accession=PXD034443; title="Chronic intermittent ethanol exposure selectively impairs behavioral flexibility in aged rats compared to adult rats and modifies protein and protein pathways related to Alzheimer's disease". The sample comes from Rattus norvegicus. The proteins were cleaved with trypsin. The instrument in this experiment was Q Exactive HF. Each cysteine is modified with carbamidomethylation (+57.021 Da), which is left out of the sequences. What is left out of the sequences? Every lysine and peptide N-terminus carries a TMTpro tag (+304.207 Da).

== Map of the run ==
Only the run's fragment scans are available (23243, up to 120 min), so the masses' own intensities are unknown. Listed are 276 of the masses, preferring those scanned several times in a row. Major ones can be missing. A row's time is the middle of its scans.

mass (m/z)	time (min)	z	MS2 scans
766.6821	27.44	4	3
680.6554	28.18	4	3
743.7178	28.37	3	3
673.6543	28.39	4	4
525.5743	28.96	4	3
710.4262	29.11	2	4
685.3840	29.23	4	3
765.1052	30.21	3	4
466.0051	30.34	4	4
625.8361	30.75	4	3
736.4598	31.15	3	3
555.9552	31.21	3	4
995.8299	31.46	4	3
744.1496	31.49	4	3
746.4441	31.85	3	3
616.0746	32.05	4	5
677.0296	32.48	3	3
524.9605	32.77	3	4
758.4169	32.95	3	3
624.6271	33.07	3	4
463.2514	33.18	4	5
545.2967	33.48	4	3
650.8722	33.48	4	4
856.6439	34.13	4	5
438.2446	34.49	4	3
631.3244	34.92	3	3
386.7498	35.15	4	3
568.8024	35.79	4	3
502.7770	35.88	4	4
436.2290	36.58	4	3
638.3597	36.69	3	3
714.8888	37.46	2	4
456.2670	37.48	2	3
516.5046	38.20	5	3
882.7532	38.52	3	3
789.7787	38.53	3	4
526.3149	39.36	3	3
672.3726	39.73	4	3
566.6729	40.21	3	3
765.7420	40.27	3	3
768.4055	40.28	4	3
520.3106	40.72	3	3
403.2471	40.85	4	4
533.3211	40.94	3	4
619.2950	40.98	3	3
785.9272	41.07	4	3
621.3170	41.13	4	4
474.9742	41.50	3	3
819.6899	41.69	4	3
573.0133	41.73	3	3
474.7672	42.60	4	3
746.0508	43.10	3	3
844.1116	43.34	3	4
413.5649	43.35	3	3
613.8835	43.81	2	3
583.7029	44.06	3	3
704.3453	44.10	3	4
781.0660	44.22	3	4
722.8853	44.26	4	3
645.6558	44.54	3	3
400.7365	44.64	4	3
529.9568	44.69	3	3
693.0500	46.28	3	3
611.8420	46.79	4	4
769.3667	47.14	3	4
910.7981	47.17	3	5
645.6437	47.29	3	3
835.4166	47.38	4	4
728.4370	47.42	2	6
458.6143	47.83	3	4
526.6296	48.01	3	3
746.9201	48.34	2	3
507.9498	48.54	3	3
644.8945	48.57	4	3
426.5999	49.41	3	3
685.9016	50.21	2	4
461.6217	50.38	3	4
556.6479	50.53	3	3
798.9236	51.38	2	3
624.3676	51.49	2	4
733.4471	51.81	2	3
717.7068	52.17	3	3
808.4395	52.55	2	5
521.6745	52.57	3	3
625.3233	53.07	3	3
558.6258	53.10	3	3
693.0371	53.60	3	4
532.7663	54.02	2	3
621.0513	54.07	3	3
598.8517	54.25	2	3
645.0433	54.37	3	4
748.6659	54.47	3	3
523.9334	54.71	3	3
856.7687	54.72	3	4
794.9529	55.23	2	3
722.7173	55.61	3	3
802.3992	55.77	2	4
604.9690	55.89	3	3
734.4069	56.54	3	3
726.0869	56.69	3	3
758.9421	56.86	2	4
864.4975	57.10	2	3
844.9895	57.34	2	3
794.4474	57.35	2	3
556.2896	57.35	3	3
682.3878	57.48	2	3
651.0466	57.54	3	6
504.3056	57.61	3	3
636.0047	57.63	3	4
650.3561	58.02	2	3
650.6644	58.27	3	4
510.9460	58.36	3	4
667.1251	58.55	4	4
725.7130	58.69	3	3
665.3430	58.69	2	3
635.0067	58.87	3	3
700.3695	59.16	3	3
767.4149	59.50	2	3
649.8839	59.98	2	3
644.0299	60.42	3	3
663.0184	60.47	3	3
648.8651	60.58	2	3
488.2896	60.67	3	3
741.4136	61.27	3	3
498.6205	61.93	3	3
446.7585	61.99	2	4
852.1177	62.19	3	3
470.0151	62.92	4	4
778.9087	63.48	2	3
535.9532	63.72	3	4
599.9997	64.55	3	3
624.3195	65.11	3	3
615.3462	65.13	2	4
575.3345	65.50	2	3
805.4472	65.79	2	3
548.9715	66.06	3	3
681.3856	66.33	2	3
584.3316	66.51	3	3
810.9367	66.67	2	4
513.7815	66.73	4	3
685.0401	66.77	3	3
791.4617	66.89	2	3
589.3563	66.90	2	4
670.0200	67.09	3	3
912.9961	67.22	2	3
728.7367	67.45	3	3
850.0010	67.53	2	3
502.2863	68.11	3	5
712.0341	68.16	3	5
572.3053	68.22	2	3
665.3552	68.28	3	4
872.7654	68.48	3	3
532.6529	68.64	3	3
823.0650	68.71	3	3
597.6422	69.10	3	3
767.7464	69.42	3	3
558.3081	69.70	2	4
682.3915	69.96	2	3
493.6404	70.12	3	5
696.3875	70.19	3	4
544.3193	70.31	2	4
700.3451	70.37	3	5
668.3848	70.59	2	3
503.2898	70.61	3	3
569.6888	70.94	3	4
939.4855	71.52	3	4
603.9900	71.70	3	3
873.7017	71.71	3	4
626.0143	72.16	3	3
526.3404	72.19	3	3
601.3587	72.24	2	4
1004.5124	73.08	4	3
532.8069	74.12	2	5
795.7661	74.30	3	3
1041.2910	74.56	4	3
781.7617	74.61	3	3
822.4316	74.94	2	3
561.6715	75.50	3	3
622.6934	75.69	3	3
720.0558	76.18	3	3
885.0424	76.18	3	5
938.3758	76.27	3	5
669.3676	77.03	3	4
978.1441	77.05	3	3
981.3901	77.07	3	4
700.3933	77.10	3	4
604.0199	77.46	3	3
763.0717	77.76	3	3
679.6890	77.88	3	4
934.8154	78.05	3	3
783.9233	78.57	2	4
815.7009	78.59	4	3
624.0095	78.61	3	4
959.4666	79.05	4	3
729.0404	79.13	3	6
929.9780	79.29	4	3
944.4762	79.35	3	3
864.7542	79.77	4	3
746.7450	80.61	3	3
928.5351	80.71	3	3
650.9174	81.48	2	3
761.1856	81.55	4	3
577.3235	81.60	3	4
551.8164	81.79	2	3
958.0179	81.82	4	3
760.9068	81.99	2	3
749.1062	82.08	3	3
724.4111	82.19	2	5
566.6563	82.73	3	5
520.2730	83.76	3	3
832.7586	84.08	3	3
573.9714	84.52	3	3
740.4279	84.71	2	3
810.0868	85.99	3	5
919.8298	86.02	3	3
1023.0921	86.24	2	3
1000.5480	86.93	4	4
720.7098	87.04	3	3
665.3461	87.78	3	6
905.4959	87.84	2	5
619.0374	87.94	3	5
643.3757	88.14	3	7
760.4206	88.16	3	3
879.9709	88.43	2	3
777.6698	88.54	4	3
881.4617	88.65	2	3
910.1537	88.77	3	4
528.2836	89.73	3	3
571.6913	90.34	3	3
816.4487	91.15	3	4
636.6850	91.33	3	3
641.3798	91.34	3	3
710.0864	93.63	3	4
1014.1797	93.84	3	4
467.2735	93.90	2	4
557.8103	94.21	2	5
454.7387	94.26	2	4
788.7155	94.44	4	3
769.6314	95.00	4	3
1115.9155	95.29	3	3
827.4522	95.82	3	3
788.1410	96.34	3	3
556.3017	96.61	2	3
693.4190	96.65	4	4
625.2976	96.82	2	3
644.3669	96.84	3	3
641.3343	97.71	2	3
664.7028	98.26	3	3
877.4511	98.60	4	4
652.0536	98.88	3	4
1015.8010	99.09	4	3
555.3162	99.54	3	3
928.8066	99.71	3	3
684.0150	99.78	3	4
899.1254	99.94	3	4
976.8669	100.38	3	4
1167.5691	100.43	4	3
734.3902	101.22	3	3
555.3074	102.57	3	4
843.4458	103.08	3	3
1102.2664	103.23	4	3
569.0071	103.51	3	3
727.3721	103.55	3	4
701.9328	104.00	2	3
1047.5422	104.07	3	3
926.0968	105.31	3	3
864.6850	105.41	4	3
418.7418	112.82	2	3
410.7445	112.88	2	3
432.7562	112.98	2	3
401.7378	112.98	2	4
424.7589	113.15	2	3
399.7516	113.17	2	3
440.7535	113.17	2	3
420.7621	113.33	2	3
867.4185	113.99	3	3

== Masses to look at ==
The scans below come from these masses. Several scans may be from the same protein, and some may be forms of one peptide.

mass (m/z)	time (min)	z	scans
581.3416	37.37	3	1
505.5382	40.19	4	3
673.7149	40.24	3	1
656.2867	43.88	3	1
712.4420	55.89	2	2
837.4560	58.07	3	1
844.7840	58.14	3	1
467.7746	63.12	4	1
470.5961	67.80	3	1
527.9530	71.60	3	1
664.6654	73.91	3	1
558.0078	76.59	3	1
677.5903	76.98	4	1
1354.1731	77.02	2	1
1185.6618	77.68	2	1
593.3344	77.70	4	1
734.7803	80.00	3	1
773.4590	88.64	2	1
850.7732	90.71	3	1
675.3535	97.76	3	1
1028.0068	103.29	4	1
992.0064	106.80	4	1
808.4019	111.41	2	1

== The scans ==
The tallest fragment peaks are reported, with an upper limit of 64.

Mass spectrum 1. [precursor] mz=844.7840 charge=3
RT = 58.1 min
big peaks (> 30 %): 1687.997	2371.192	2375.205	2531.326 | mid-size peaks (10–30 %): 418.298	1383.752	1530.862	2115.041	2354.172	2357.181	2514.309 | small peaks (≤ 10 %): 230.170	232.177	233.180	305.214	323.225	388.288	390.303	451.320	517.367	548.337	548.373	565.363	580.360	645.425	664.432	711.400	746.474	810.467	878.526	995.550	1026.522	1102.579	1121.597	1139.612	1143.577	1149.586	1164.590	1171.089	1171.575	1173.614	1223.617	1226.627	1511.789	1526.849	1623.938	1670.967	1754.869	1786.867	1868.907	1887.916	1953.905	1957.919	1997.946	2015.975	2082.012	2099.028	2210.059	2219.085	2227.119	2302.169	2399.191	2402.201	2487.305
Sequence: unknown

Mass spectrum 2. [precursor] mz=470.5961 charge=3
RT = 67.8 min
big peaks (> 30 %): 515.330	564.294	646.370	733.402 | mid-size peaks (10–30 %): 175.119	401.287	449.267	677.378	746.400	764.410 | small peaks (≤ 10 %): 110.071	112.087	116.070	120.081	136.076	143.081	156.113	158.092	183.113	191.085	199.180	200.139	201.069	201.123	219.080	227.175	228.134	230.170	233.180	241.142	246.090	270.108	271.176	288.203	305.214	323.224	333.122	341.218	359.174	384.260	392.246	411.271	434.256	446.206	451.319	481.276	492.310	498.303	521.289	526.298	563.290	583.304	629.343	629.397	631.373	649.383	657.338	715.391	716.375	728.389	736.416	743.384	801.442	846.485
Sequence: SGDLSMNLLR
ID confidence: 99%
Annotation:
y1: 175.119
y2: 288.203
y3: 401.287
y4: 515.330
y5: 646.370
y6: 733.402
y7: 846.485
b1: 392.246
b2: 449.267
b3: 564.294
b4: 677.378
b5: 764.410
y1-NH3: 158.092
y2-NH3: 271.176
y3-NH3: 384.260
y4-NH3: 498.303
y5-NH3: 629.343
y6-H2O: 715.391
y6-NH3: 716.375
b5-H2O: 746.400
a4: 649.383
a5: 736.416
internal LS-H2O: 183.113
internal SM-CO: 191.085
internal LL-CO: 199.180
internal NL-CO: 200.139
internal SM-H2O: 201.069
internal LS: 201.123
internal SM: 219.080
internal LL: 227.175
internal NL: 228.134
internal MN: 246.090
internal SMN: 333.122
internal NLL: 341.218
internal MNL: 359.174
internal LSMN: 446.206
imm R-NH3: 112.087
cleaved tag: 305.214

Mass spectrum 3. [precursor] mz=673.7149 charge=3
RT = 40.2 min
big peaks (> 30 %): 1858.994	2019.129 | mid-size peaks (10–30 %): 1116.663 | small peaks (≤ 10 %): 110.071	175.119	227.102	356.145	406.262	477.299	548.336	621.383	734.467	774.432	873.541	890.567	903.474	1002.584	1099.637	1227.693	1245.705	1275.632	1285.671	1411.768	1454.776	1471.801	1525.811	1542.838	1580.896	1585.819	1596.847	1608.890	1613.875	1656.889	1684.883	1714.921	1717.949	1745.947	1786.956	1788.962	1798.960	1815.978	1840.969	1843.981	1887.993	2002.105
Sequence: TAAPEEPERLPLHVR
ID confidence: 99%
Annotation:
y1: 175.119
y5: 621.383
y6: 734.467
y7: 890.567
y9: 1116.663
y10: 1245.705
y12: 1471.801
y13: 1542.838
y14: 1613.875
b1: 406.262
b2: 477.299
b3: 548.336
b5: 774.432
b6: 903.474
b9: 1285.671
b12: 1608.890
b13: 1745.947
y7-NH3: 873.541
y8-NH3: 1002.584
y9-NH3: 1099.637
y10-H2O: 1227.693
y12-NH3: 1454.776
y13-NH3: 1525.811
y14-NH3: 1596.847
a12: 1580.896
a13: 1717.949
prec: 2019.129
internal PEE: 356.145
imm H: 110.071

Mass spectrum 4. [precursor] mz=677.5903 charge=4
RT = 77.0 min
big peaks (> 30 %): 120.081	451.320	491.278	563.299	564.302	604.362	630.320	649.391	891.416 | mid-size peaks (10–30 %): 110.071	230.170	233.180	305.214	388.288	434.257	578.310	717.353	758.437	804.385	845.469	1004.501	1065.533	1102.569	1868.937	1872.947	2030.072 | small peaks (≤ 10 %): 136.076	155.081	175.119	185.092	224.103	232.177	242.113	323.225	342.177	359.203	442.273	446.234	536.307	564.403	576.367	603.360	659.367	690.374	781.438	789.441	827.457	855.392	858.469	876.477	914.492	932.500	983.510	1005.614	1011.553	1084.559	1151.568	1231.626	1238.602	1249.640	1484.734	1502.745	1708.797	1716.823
Sequence: ADLPGSSSTFTTSFISSSPSSPSR
ID confidence: 99%
Annotation:
y1: 175.119
y3: 359.203
y4: 446.234
y6: 630.320
y7: 717.353
y8: 804.385
y9: 891.416
y10: 1004.501
y11: 1151.568
y12: 1238.602
b2: 491.278
b3: 604.362
b5: 758.437
b6: 845.469
b7: 932.500
y3-NH3: 342.177
b6-H2O: 827.457
b7-H2O: 914.492
b9-H2O: 1102.569
b10-H2O: 1249.640
a3: 576.367
internal PG: 155.081
internal SP: 185.092
internal PGS-H2O: 224.103
internal PGS: 242.113
imm F: 120.081
cleaved tag: 305.214

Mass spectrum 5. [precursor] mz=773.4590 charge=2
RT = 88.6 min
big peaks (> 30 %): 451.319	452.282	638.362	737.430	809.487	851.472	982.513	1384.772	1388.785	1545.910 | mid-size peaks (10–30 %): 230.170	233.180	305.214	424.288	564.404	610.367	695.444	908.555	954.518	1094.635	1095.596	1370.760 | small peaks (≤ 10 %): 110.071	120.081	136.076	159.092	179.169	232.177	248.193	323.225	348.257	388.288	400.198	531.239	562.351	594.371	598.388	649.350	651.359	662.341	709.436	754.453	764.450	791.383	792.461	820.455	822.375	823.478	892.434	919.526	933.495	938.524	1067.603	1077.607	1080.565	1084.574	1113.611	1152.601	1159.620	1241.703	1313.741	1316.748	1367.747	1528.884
Sequence: FWVNMIK
ID confidence: 99%
Annotation:
y1: 451.319
y2: 564.404
y3: 695.444
y4: 809.487
y5: 908.555
y6: 1094.635
b1: 452.282
b2: 638.362
b3: 737.430
b4: 851.472
b5: 982.513
b6: 1095.596
y4-NH3: 792.461
a1: 424.288
a2: 610.367
a3: 709.436
a4: 823.478
a5: 954.518
a6: 1067.603
prec-H2O^2+: 764.450
prec: 1545.910
internal WVN: 400.198
internal WVNM: 531.239
imm F: 120.081
imm W: 159.092
cleaved tag: 305.214

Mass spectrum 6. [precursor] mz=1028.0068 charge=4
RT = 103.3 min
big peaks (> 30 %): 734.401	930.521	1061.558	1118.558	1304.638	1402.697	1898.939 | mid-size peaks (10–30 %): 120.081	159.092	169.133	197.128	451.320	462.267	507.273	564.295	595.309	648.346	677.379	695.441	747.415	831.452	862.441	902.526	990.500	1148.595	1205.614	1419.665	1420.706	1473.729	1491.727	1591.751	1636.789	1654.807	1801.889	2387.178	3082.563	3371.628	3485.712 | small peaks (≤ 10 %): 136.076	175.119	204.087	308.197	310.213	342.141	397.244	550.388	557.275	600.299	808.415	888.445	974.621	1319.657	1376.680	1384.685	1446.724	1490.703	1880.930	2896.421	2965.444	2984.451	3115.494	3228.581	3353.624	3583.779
Sequence: SN[Deamidated]GLGPVMSGNTAYPVISCPPITADWGAQDVWSSLR
ID confidence: 98%
Annotation:
y1: 175.119
y4: 462.267
y5: 648.346
y6: 747.415
y7: 862.441
y8: 990.500
y10: 1118.558
y11: 1304.638
y12: 1419.665
y13: 1490.703
y14: 1591.751
y16: 1801.889
y17: 1898.939
b2: 507.273
b3: 564.295
b4: 677.379
b5: 734.401
b6: 831.452
b7: 930.521
b8: 1061.558
b9: 1148.595
b10: 1205.614
b11: 1319.657
b12: 1420.706
b14: 1654.807
y17-H2O: 1880.930
b12-H2O: 1402.697
b13-H2O: 1473.729
b14-H2O: 1636.789
b21-H2O: 2387.178
a7: 902.526
internal PV-CO: 169.133
internal PV: 197.128
internal PPI: 308.197
internal PVI: 310.213
internal PVIS: 397.244
internal PVISC: 557.275
internal PPITAD: 595.309
imm Y: 136.076
imm W: 159.092

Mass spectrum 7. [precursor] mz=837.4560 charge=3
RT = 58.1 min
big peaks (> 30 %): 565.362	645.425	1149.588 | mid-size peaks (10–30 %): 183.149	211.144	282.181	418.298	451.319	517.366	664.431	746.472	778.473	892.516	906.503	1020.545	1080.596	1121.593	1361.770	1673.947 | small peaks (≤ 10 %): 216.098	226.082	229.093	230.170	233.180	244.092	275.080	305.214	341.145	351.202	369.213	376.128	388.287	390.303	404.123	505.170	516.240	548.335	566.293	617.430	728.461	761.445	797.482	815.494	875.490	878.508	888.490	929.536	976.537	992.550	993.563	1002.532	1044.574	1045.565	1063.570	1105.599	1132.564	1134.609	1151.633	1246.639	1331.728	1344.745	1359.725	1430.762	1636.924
Sequence: IVQTCNEPLASTNNVNK
ID confidence: 99%
Annotation:
y1: 451.319
y2: 565.362
y3: 664.431
y4: 778.473
y5: 892.516
y6: 993.563
y7: 1080.596
y8: 1151.633
y10: 1361.770
b1: 418.298
b2: 517.366
b3: 645.425
b4: 746.472
b5: 906.503
b6: 1020.545
b7: 1149.588
b8: 1246.639
b9: 1359.725
b10: 1430.762
y2-NH3: 548.335
y4-NH3: 761.445
y5-NH3: 875.490
y6-NH3: 976.537
y7-NH3: 1063.570
y8-NH3: 1134.609
y10-NH3: 1344.745
b4-H2O: 728.461
b5-H2O: 888.490
b6-H2O: 1002.532
b7-NH3: 1132.564
a1: 390.303
a3: 617.430
a5: 878.508
a6: 992.550
a7: 1121.593
a9: 1331.728
internal PL-CO: 183.149
internal PL: 211.144
internal TN: 216.098
internal NE-H2O: 226.082
internal NN: 229.093
internal NE: 244.092
internal CN: 275.080
internal PLA: 282.181
internal NEP: 341.145
internal PLAS: 369.213
internal TCN: 376.128
internal CNE: 404.123
internal TCNE: 505.170
cleaved tag: 305.214

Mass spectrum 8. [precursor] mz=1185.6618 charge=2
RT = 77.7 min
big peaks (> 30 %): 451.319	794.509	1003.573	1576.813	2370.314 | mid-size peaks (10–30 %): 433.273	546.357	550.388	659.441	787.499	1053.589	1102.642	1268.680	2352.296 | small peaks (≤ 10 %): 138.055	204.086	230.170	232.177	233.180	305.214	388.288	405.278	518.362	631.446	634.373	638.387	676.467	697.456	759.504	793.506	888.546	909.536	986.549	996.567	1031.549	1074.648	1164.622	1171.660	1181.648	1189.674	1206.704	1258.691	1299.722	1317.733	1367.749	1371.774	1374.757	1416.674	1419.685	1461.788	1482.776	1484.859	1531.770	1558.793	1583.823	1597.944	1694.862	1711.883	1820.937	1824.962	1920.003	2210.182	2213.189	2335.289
Sequence: QLLQTDVSQGSDPFVK
ID confidence: 99%
Annotation:
y1: 451.319
y2: 550.388
y3: 697.456
y4: 794.509
y5: 909.536
y6: 996.567
y7: 1053.589
y8: 1181.648
y9: 1268.680
y10: 1367.749
y11: 1482.776
y12: 1583.823
y13: 1711.883
y14: 1824.962
b1: 433.273
b2: 546.357
b3: 659.441
b4: 787.499
b5: 888.546
b6: 1003.573
b7: 1102.642
b8: 1189.674
b9: 1317.733
b10: 1374.757
b11: 1461.788
b12: 1576.813
b14: 1820.937
b15: 1920.003
y8-NH3: 1164.622
y13-NH3: 1694.862
b6-NH3: 986.549
b8-H2O: 1171.660
b9-H2O: 1299.722
b12-H2O: 1558.793
a1: 405.278
a2: 518.362
a3: 631.446
a4: 759.504
a7: 1074.648
prec: 2370.314
cleaved tag: 305.214

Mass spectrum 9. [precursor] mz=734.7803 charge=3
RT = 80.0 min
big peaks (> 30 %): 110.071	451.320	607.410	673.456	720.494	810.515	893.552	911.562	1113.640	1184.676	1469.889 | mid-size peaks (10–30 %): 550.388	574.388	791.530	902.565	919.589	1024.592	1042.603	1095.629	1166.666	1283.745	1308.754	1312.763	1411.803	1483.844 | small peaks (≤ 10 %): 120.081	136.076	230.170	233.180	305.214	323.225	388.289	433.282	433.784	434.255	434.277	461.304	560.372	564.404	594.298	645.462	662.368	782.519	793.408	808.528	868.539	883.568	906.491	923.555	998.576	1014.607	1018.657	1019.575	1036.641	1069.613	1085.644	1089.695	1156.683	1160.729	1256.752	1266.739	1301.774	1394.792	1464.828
Sequence: GVIVHTMAAVQALGVK
ID confidence: 99%
Annotation:
y1: 451.320
y2: 550.388
y3: 607.410
y4: 720.494
y5: 791.530
y6: 919.589
y7: 1018.657
y8: 1089.695
y9: 1160.729
b2: 461.304
b3: 574.388
b4: 673.456
b5: 810.515
b6: 911.562
b7: 1042.603
b8: 1113.640
b9: 1184.676
b10: 1283.745
b11: 1411.803
y6-NH3: 902.565
b6-H2O: 893.552
b7-H2O: 1024.592
b8-H2O: 1095.629
b9-H2O: 1166.666
b12-H2O: 1464.828
a4: 645.462
a5: 782.519
a6: 883.568
a7: 1014.607
a8: 1085.644
a9: 1156.683
imm H: 110.071
cleaved tag: 305.214

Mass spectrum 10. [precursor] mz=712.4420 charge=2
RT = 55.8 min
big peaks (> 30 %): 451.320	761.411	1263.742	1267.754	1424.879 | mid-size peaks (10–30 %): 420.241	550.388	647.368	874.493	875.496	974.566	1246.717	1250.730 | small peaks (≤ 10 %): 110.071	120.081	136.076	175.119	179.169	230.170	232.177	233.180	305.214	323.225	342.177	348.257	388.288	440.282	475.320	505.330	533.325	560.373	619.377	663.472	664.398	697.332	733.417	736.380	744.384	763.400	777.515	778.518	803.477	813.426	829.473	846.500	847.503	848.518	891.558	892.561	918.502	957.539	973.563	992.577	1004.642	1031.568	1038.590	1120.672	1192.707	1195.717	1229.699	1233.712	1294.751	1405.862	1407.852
Sequence: DLNNIVK
ID confidence: 65%
Close rivals: DINNIVK, probability 35%
Annotation for the leading candidate:
y1: 451.320
y2: 550.388
y3: 663.472
y4: 777.515
y5: 891.558
y6: 1004.642
b1: 420.241
b2: 533.325
b3: 647.368
b4: 761.411
b5: 874.493
b6: 973.563
b4-NH3: 744.384
a2: 505.330
a3: 619.377
a4: 733.417
a5: 846.500
internal LNN: 342.177
cleaved tag: 305.214

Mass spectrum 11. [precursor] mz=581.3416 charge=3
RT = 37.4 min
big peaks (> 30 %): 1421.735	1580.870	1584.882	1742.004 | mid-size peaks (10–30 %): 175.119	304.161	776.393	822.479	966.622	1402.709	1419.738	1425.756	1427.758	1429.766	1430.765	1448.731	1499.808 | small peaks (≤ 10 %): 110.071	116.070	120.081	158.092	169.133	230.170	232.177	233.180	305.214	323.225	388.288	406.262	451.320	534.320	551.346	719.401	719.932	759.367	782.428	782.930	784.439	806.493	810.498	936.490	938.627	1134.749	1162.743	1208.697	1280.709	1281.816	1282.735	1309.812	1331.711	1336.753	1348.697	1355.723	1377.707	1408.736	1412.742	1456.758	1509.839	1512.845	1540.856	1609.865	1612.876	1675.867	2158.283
Sequence: TQKPVFEER
ID confidence: 99%
Annotation:
y1: 175.119
y2: 304.161
y6: 776.393
y7: 1208.697
y8: 1336.753
b1: 406.262
b2: 534.320
b3: 966.622
b5: 1162.743
b6: 1309.812
b7^2+: 719.932
y1-NH3: 158.092
y6-NH3: 759.367
a3: 938.627
a5: 1134.749
a6: 1281.816
prec: 1742.004
imm F: 120.081
cleaved tag: 305.214

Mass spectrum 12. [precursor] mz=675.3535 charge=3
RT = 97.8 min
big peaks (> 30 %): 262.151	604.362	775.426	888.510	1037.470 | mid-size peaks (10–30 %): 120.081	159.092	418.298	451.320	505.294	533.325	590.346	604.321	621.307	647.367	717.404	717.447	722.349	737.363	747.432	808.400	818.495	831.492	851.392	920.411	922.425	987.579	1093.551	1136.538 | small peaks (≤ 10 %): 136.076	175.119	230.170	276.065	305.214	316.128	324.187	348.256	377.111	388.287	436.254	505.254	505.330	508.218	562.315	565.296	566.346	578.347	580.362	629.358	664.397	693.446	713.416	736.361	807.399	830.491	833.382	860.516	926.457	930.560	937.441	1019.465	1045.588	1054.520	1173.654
Sequence: LDGGQLVWETLMDSR
ID confidence: 99%
Annotation:
y1: 175.119
y2: 262.151
y4: 508.218
y5: 621.307
y6: 722.349
y7: 851.392
y8: 1037.470
y9: 1136.538
b1: 418.298
b2: 533.325
b3: 590.346
b4: 647.367
b5: 775.426
b6: 888.510
b7: 987.579
b8: 1173.654
y7-H2O: 833.382
y8-H2O: 1019.465
y13-H2O^2+: 737.363
b4-H2O: 629.358
a2: 505.330
a5: 747.432
a6: 860.516
internal WE: 316.128
imm W: 159.092
cleaved tag: 305.214
Probable co-eluting peptide: AEVITCDVLLVCIGR/3 at m/z 674.71, with y4 505.254, b2 505.294, y5 604.321, b3 604.362, y6 717.404, b4 717.447, b5 818.495, y7 830.491, b7 1093.551

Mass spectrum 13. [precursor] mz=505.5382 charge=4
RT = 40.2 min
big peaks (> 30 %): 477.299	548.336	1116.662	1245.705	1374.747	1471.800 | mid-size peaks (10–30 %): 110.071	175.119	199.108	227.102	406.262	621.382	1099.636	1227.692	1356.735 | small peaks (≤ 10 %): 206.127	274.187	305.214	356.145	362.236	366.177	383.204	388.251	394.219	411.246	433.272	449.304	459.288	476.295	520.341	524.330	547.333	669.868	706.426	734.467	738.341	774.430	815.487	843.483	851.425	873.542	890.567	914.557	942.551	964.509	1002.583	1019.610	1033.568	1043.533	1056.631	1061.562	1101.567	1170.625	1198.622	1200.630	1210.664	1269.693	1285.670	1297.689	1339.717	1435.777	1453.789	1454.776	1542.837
The same neutral mass as scan 3, in a different charge state and at about the same time. Recurring here: that scan's y1, y5, y6, y7, y9, y10, y12 and y13.
Sequence: TAAPEEPERLPLHVR
ID confidence: 99%
Annotation:
y1: 175.119
y2: 274.187
y3: 411.246
y3^2+: 206.127
y4: 524.330
y5: 621.382
y6: 734.467
y7: 890.567
y8: 1019.610
y9: 1116.662
y10: 1245.705
y11: 1374.747
y12: 1471.800
y13: 1542.837
b1: 406.262
b2: 477.299
b3: 548.336
b5: 774.430
b9: 1285.670
y3-NH3: 394.219
y7-NH3: 873.542
y8-NH3: 1002.583
y9-NH3: 1099.636
y10-H2O: 1227.692
y11-H2O: 1356.735
y12-H2O: 1453.789
y12-NH3: 1454.776
b2-H2O: 459.288
a2: 449.304
a3: 520.341
internal PE-CO: 199.108
internal PE: 227.102
internal PEE: 356.145
internal PER: 383.204
internal PERLPL: 706.426
internal PEEPER: 738.341
imm H: 110.071
cleaved tag: 305.214

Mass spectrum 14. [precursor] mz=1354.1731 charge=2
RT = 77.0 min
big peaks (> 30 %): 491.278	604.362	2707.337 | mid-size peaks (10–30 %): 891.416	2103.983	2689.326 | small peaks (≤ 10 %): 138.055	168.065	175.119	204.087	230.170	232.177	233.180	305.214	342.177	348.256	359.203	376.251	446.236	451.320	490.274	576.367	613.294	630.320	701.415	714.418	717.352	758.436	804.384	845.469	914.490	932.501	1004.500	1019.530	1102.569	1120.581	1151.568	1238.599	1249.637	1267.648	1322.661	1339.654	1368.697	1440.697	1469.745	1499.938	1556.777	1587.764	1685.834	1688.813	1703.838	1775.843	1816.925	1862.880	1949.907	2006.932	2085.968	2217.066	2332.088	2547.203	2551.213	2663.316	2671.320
Same neutral mass as scan 4, at another charge and at about the same time. The peaks in common include that scan's y4, y6, y7, y8, y9, y10, y11 and y12.
Sequence: ADLPGSSSTFTTSFISSSPSSPSR
ID confidence: 99%
Annotation:
y1: 175.119
y3: 359.203
y4: 446.236
y6: 630.320
y7: 717.352
y8: 804.384
y9: 891.416
y10: 1004.500
y11: 1151.568
y12: 1238.599
y13: 1339.654
y14: 1440.697
y15: 1587.764
y16: 1688.813
y17: 1775.843
y18: 1862.880
y19: 1949.907
y20: 2006.932
y21: 2103.983
y22: 2217.066
y23: 2332.088
b1: 376.251
b2: 491.278
b3: 604.362
b4: 701.415
b5: 758.436
b6: 845.469
b7: 932.501
b8: 1019.530
b9: 1120.581
b10: 1267.648
b11: 1368.697
b12: 1469.745
b13: 1556.777
b14: 1703.838
b15: 1816.925
y3-NH3: 342.177
y6-NH3: 613.294
y21-H2O: 2085.968
b7-H2O: 914.490
b9-H2O: 1102.569
b10-H2O: 1249.637
b14-H2O: 1685.834
a1: 348.256
a3: 576.367
prec: 2707.337
cleaved tag: 305.214

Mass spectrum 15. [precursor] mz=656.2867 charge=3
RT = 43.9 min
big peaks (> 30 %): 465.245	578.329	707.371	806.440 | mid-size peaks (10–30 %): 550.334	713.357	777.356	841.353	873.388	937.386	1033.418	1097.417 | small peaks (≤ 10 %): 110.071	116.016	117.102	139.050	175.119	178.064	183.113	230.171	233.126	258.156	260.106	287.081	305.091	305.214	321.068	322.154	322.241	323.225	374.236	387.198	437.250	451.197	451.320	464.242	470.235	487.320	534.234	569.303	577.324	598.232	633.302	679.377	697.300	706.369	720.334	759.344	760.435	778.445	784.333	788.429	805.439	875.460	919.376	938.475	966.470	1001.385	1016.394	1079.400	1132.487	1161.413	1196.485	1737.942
Sequence: CIEVCCGSVM[Oxidation]EM[Oxidation]R
ID confidence: 99%
Annotation:
y1: 175.119
y2: 322.154
y3: 451.197
y4: 598.232
y5: 697.300
y6: 784.333
y7: 841.353
y8: 1001.385
y9: 1161.413
b1: 465.245
b2: 578.329
b3: 707.371
b4: 806.440
b5: 966.470
y2-CH4SO: 258.156
y3-CH4SO: 387.198
y4-CH4SO: 534.234
y5-CH4SO: 633.302
y6-CH4SO: 720.334
y7-CH4SO: 777.356
y8-CH4SO: 937.386
y9-CH4SO: 1097.417
y10-CH4SO: 1196.485
b4-H2O: 788.429
a1: 437.250
a2: 550.334
a3: 679.377
a4: 778.445
a5: 938.475
internal VC: 260.106
internal CGS-H2O: 287.081
internal CGS: 305.091
internal CC: 321.068
cleaved tag: 305.214

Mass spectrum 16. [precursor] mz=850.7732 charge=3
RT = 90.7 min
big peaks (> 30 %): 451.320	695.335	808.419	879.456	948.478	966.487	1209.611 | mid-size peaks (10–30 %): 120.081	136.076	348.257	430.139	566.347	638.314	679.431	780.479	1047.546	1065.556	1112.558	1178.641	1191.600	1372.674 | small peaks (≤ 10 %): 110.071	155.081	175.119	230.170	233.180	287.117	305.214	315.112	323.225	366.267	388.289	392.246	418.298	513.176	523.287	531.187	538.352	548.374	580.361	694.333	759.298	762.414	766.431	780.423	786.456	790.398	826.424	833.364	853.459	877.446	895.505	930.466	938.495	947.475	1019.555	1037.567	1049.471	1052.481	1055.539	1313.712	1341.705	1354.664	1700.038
Sequence: SMDGLASVLYPGCDTLDK
ID confidence: 99%
Annotation:
y1: 451.320
y2: 566.347
y3: 679.431
y4: 780.479
y5: 895.505
y6: 1055.539
y7: 1112.558
y8: 1209.611
y9: 1372.674
b1: 392.246
b2: 523.287
b3: 638.314
b4: 695.335
b5: 808.419
b6: 879.456
b7: 966.487
b8: 1065.556
b9: 1178.641
b10: 1341.705
y8-H2O: 1191.600
y9-H2O: 1354.664
b7-H2O: 948.478
b8-H2O: 1047.546
a5: 780.423
a7: 938.495
a8: 1037.567
a10: 1313.712
internal PG: 155.081
internal PGC: 315.112
internal PGCD: 430.139
internal PGCDT: 531.187
imm Y: 136.076
cleaved tag: 305.214

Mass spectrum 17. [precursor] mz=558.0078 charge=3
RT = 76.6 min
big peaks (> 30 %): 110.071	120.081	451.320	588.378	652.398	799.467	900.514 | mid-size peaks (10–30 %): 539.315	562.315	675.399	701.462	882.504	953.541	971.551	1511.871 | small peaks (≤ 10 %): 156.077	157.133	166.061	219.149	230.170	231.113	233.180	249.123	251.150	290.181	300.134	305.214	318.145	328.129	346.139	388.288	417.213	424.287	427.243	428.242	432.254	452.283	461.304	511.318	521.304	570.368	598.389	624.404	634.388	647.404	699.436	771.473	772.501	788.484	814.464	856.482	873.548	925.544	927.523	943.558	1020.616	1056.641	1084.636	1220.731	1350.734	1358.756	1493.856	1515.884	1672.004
Sequence: FSLFTAIHK
ID confidence: 99%
Annotation:
y1: 451.320
y2: 588.378
y3: 701.462
y4: 772.501
y5: 873.548
y6: 1020.616
y8: 1220.731
b1: 452.283
b2: 539.315
b3: 652.398
b4: 799.467
b5: 900.514
b6: 971.551
b7: 1084.636
y2-H2O: 570.368
b2-H2O: 521.304
b3-H2O: 634.388
b5-H2O: 882.504
b6-H2O: 953.541
a1: 424.287
a2: 511.318
a3: 624.404
a4: 771.473
a6: 943.558
a7: 1056.641
prec: 1672.004
internal FT-H2O: 231.113
internal FT: 249.123
internal IH: 251.150
imm H: 110.071
imm F: 120.081
cleaved tag: 305.214

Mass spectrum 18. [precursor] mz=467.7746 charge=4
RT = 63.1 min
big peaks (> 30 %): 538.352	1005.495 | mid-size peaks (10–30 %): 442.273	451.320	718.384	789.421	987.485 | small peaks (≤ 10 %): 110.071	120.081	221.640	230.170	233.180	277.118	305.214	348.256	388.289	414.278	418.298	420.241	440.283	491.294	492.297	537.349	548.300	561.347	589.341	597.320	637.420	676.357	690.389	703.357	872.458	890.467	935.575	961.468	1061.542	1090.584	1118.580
Sequence: HFEATDILVSK
ID confidence: 99%
Annotation:
y1: 451.320
y2: 538.352
y3: 637.420
b1: 442.273
b1^2+: 221.640
b2: 589.341
b3: 718.384
b4: 789.421
b5: 890.467
b6: 1005.495
b7: 1118.580
b5-H2O: 872.458
b6-H2O: 987.485
a1: 414.278
a2: 561.347
a3: 690.389
a7: 1090.584
internal FE: 277.118
imm H: 110.071
imm F: 120.081
cleaved tag: 305.214

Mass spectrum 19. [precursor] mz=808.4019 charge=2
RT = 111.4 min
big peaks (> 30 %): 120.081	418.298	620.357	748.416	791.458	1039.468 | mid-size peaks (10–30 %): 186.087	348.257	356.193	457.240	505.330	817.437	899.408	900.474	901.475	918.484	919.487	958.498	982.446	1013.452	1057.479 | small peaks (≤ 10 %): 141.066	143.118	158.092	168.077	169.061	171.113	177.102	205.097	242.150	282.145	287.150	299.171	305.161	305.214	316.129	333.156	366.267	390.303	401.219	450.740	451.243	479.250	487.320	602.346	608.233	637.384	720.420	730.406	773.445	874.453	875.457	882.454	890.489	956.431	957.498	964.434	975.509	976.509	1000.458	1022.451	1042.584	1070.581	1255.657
Sequence: no confident match

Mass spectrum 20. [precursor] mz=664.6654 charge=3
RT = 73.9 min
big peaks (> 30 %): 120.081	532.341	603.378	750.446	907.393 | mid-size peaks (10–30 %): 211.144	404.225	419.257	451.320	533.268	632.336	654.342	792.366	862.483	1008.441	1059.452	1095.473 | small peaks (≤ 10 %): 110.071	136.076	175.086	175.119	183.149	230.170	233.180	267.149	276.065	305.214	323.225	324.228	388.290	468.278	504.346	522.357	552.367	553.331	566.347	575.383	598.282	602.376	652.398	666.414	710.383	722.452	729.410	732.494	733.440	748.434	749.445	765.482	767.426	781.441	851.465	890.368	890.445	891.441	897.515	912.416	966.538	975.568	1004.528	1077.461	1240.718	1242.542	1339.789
Sequence: NIAFFSTN[Deamidated]CVEGTAR
ID confidence: 99%
Annotation:
y1: 175.119
y4: 404.225
y5: 533.268
y6: 632.336
y7: 792.366
y8: 907.393
y9: 1008.441
y10: 1095.473
y11: 1242.542
b1: 419.257
b2: 532.341
b3: 603.378
b4: 750.446
b5: 897.515
y8-NH3: 890.368
y10-H2O: 1077.461
b6-H2O: 966.538
a2: 504.346
a3: 575.383
a4: 722.452
internal N[Deamidated]C: 276.065
imm F: 120.081
cleaved tag: 305.214

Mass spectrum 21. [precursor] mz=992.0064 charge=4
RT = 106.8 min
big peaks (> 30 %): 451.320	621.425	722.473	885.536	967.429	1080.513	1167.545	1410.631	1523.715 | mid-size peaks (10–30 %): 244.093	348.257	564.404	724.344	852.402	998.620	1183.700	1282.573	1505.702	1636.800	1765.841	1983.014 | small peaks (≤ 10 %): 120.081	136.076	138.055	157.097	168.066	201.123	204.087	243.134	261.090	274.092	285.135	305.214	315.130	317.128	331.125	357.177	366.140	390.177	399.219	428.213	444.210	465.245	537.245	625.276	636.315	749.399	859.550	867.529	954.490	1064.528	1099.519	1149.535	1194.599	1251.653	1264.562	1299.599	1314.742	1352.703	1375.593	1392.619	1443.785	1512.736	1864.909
Sequence: CCVQDLSDQLLEVVGLEGAMEMGQIYTGLK
ID confidence: 99%
Annotation:
y1: 451.320
y2: 564.404
y3: 621.425
y4: 722.473
y5: 885.536
y6: 998.620
y8: 1183.700
y9: 1314.742
y10: 1443.785
b1: 465.245
b2: 625.276
b3: 724.344
b4: 852.402
b5: 967.429
b6: 1080.513
b7: 1167.545
b8: 1282.573
b9: 1410.631
b10: 1523.715
b11: 1636.800
b12: 1765.841
b13: 1864.909
y5-H2O: 867.529
b7-H2O: 1149.535
b8-H2O: 1264.562
b9-H2O: 1392.619
b10-H2O: 1505.702
prec^2+: 1983.014
internal VG: 157.097
internal LS: 201.123
internal LE: 243.134
internal QD: 244.093
internal ME: 261.090
internal MGQ: 317.128
internal SDQ: 331.125
internal QDL: 357.177
internal QDLS: 444.210
imm Y: 136.076
cleaved tag: 305.214

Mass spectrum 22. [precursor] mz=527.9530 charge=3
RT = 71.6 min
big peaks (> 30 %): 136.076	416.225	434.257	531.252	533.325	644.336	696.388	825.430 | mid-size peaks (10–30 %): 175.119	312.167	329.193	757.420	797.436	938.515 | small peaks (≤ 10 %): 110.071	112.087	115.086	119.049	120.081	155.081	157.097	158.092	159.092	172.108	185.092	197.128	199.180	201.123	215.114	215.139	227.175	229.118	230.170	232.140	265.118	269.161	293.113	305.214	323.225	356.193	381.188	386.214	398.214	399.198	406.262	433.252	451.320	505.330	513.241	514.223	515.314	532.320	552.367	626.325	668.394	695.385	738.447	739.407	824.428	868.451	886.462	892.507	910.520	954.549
Sequence: EVYELLDSPGR
ID confidence: 99%
Annotation:
y1: 175.119
y2: 232.140
y3: 329.193
y4: 416.225
y5: 531.252
y6: 644.336
y7: 757.420
y8: 886.462
b1: 434.257
b2: 533.325
b3: 696.388
b4: 825.430
b5: 938.515
y1-NH3: 158.092
y2-NH3: 215.114
y3-NH3: 312.167
y4-H2O: 398.214
y4-NH3: 399.198
y5-H2O: 513.241
y5-NH3: 514.223
y6-H2O: 626.325
y7-H2O: 739.407
y8-H2O: 868.451
b2-H2O: 515.314
a1: 406.262
a2: 505.330
a3: 668.394
a4: 797.436
a5: 910.520
internal PG: 155.081
internal SP-CO: 157.097
internal SP: 185.092
internal LL-CO: 199.180
internal LD-CO: 201.123
internal LL: 227.175
internal LD: 229.118
internal YE-CO: 265.118
internal YE: 293.113
imm R-NH3: 112.087
imm Y: 136.076
cleaved tag: 305.214

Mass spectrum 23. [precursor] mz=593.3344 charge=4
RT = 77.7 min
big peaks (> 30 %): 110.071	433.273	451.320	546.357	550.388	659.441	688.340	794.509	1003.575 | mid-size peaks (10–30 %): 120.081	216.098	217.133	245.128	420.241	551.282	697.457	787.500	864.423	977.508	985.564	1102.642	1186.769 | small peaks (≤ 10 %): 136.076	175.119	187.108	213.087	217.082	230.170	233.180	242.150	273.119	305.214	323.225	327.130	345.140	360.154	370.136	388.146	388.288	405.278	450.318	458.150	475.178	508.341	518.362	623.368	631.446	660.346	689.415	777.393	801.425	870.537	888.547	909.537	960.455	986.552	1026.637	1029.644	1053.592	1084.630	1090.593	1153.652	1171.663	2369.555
The same neutral mass as scan 8, at another charge and at about the same time. Recurring here: that scan's b6, b7, y1, y2, y3, y4, y5 and y7.
Sequence: QLLQTDVSQGSDPFVK
ID confidence: 99%
Annotation:
y1: 451.320
y2: 550.388
y3: 697.457
y4: 794.509
y5: 909.537
y7: 1053.592
b1: 433.273
b2: 546.357
b3: 659.441
b4: 787.500
b5: 888.547
b6: 1003.575
b7: 1102.642
b5-H2O: 870.537
b6-H2O: 985.564
b6-NH3: 986.552
b7-H2O: 1084.630
b8-H2O: 1171.663
a1: 405.278
a2: 518.362
a3: 631.446
internal VS: 187.108
internal DP: 213.087
internal SQ: 216.098
internal TD: 217.082
internal PF-CO: 217.133
internal LQ: 242.150
internal PF: 245.128
internal SQG: 273.119
internal QTD-H2O: 327.130
internal QTD: 345.140
internal DPF: 360.154
internal QGSD: 388.146
imm F: 120.081
cleaved tag: 305.214

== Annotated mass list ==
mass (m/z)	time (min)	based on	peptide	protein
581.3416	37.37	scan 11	TQKPVFEER	Syt17
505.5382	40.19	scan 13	TAAPEEPERLPLHVR	Shank1
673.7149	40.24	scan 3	TAAPEEPERLPLHVR	Shank1
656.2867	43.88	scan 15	CIEVCCGSVM[Oxidation]EM[Oxidation]R	Atp1a1
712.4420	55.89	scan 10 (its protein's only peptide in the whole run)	DLNNIVK (I or L uncertain)	Mapk14 (rests on one peptide)
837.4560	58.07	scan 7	IVQTCNEPLASTNNVNK	Plxna4
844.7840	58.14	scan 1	no label	-
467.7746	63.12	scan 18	HFEATDILVSK	Eif5b
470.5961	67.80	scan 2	SGDLSMNLLR	Srgap3
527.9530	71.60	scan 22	EVYELLDSPGR	Paics
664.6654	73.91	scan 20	NIAFFSTN[Deamidated]CVEGTAR	Atp1a1
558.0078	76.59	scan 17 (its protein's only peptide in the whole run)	FSLFTAIHK	Gmpr2 (rests on one peptide)
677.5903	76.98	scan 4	ADLPGSSSTFTTSFISSSPSSPSR	Sorbs2
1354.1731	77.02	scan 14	ADLPGSSSTFTTSFISSSPSSPSR	Sorbs2
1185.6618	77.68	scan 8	QLLQTDVSQGSDPFVK	Syt17
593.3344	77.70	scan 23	QLLQTDVSQGSDPFVK	Syt17
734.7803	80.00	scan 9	GVIVHTMAAVQALGVK	Acsl3
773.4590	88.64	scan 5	FWVNMIK	Plxna4
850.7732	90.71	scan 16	SMDGLASVLYPGCDTLDK	Acsl3
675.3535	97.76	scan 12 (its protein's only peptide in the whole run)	LDGGQLVWETLMDSR	Megf8 (rests on one peptide)
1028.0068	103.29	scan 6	SN[Deamidated]GLGPVMSGNTAYPVISCPPITADWGAQDVWSSLR	Paics
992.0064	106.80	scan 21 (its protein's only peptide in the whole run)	CCVQDLSDQLLEVVGLEGAMEMGQIYTGLK	Dgkg (rests on one peptide)
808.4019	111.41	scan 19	no label	-

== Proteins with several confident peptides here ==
- Scans 5 and 7: 2 peptides of Plexin-A4 (Plxna4, D3ZES7). These scans cover residues 99-115 and 1746-1752 of its 1893 residues.
- Scans 6 and 22: 2 peptides of Bifunctional phosphoribosylaminoimidazole carboxylase/phosphoribosylaminoimidazole succinocarboxamide synthetase (Paics, P51583). These scans cover residues 20-30 and 332-367 of its 425 residues.
- Scans 8, 11 and 23: 2 peptides of Synaptotagmin-17 (Syt17, A0ABK0LIG7). These scans cover residues 247-255 and 343-358 of its 470 residues.
- Scans 9 and 16: 2 peptides of Fatty acid CoA ligase Acsl3 (Acsl3, Q63151). These scans cover residues 73-90 and 250-265 of its 720 residues.
- Scans 15 and 20: 2 peptides of Sodium/potassium-transporting ATPase subunit alpha-1 (Atp1a1, P06685). These scans cover residues 241-255 and 459-471 of its 1023 residues.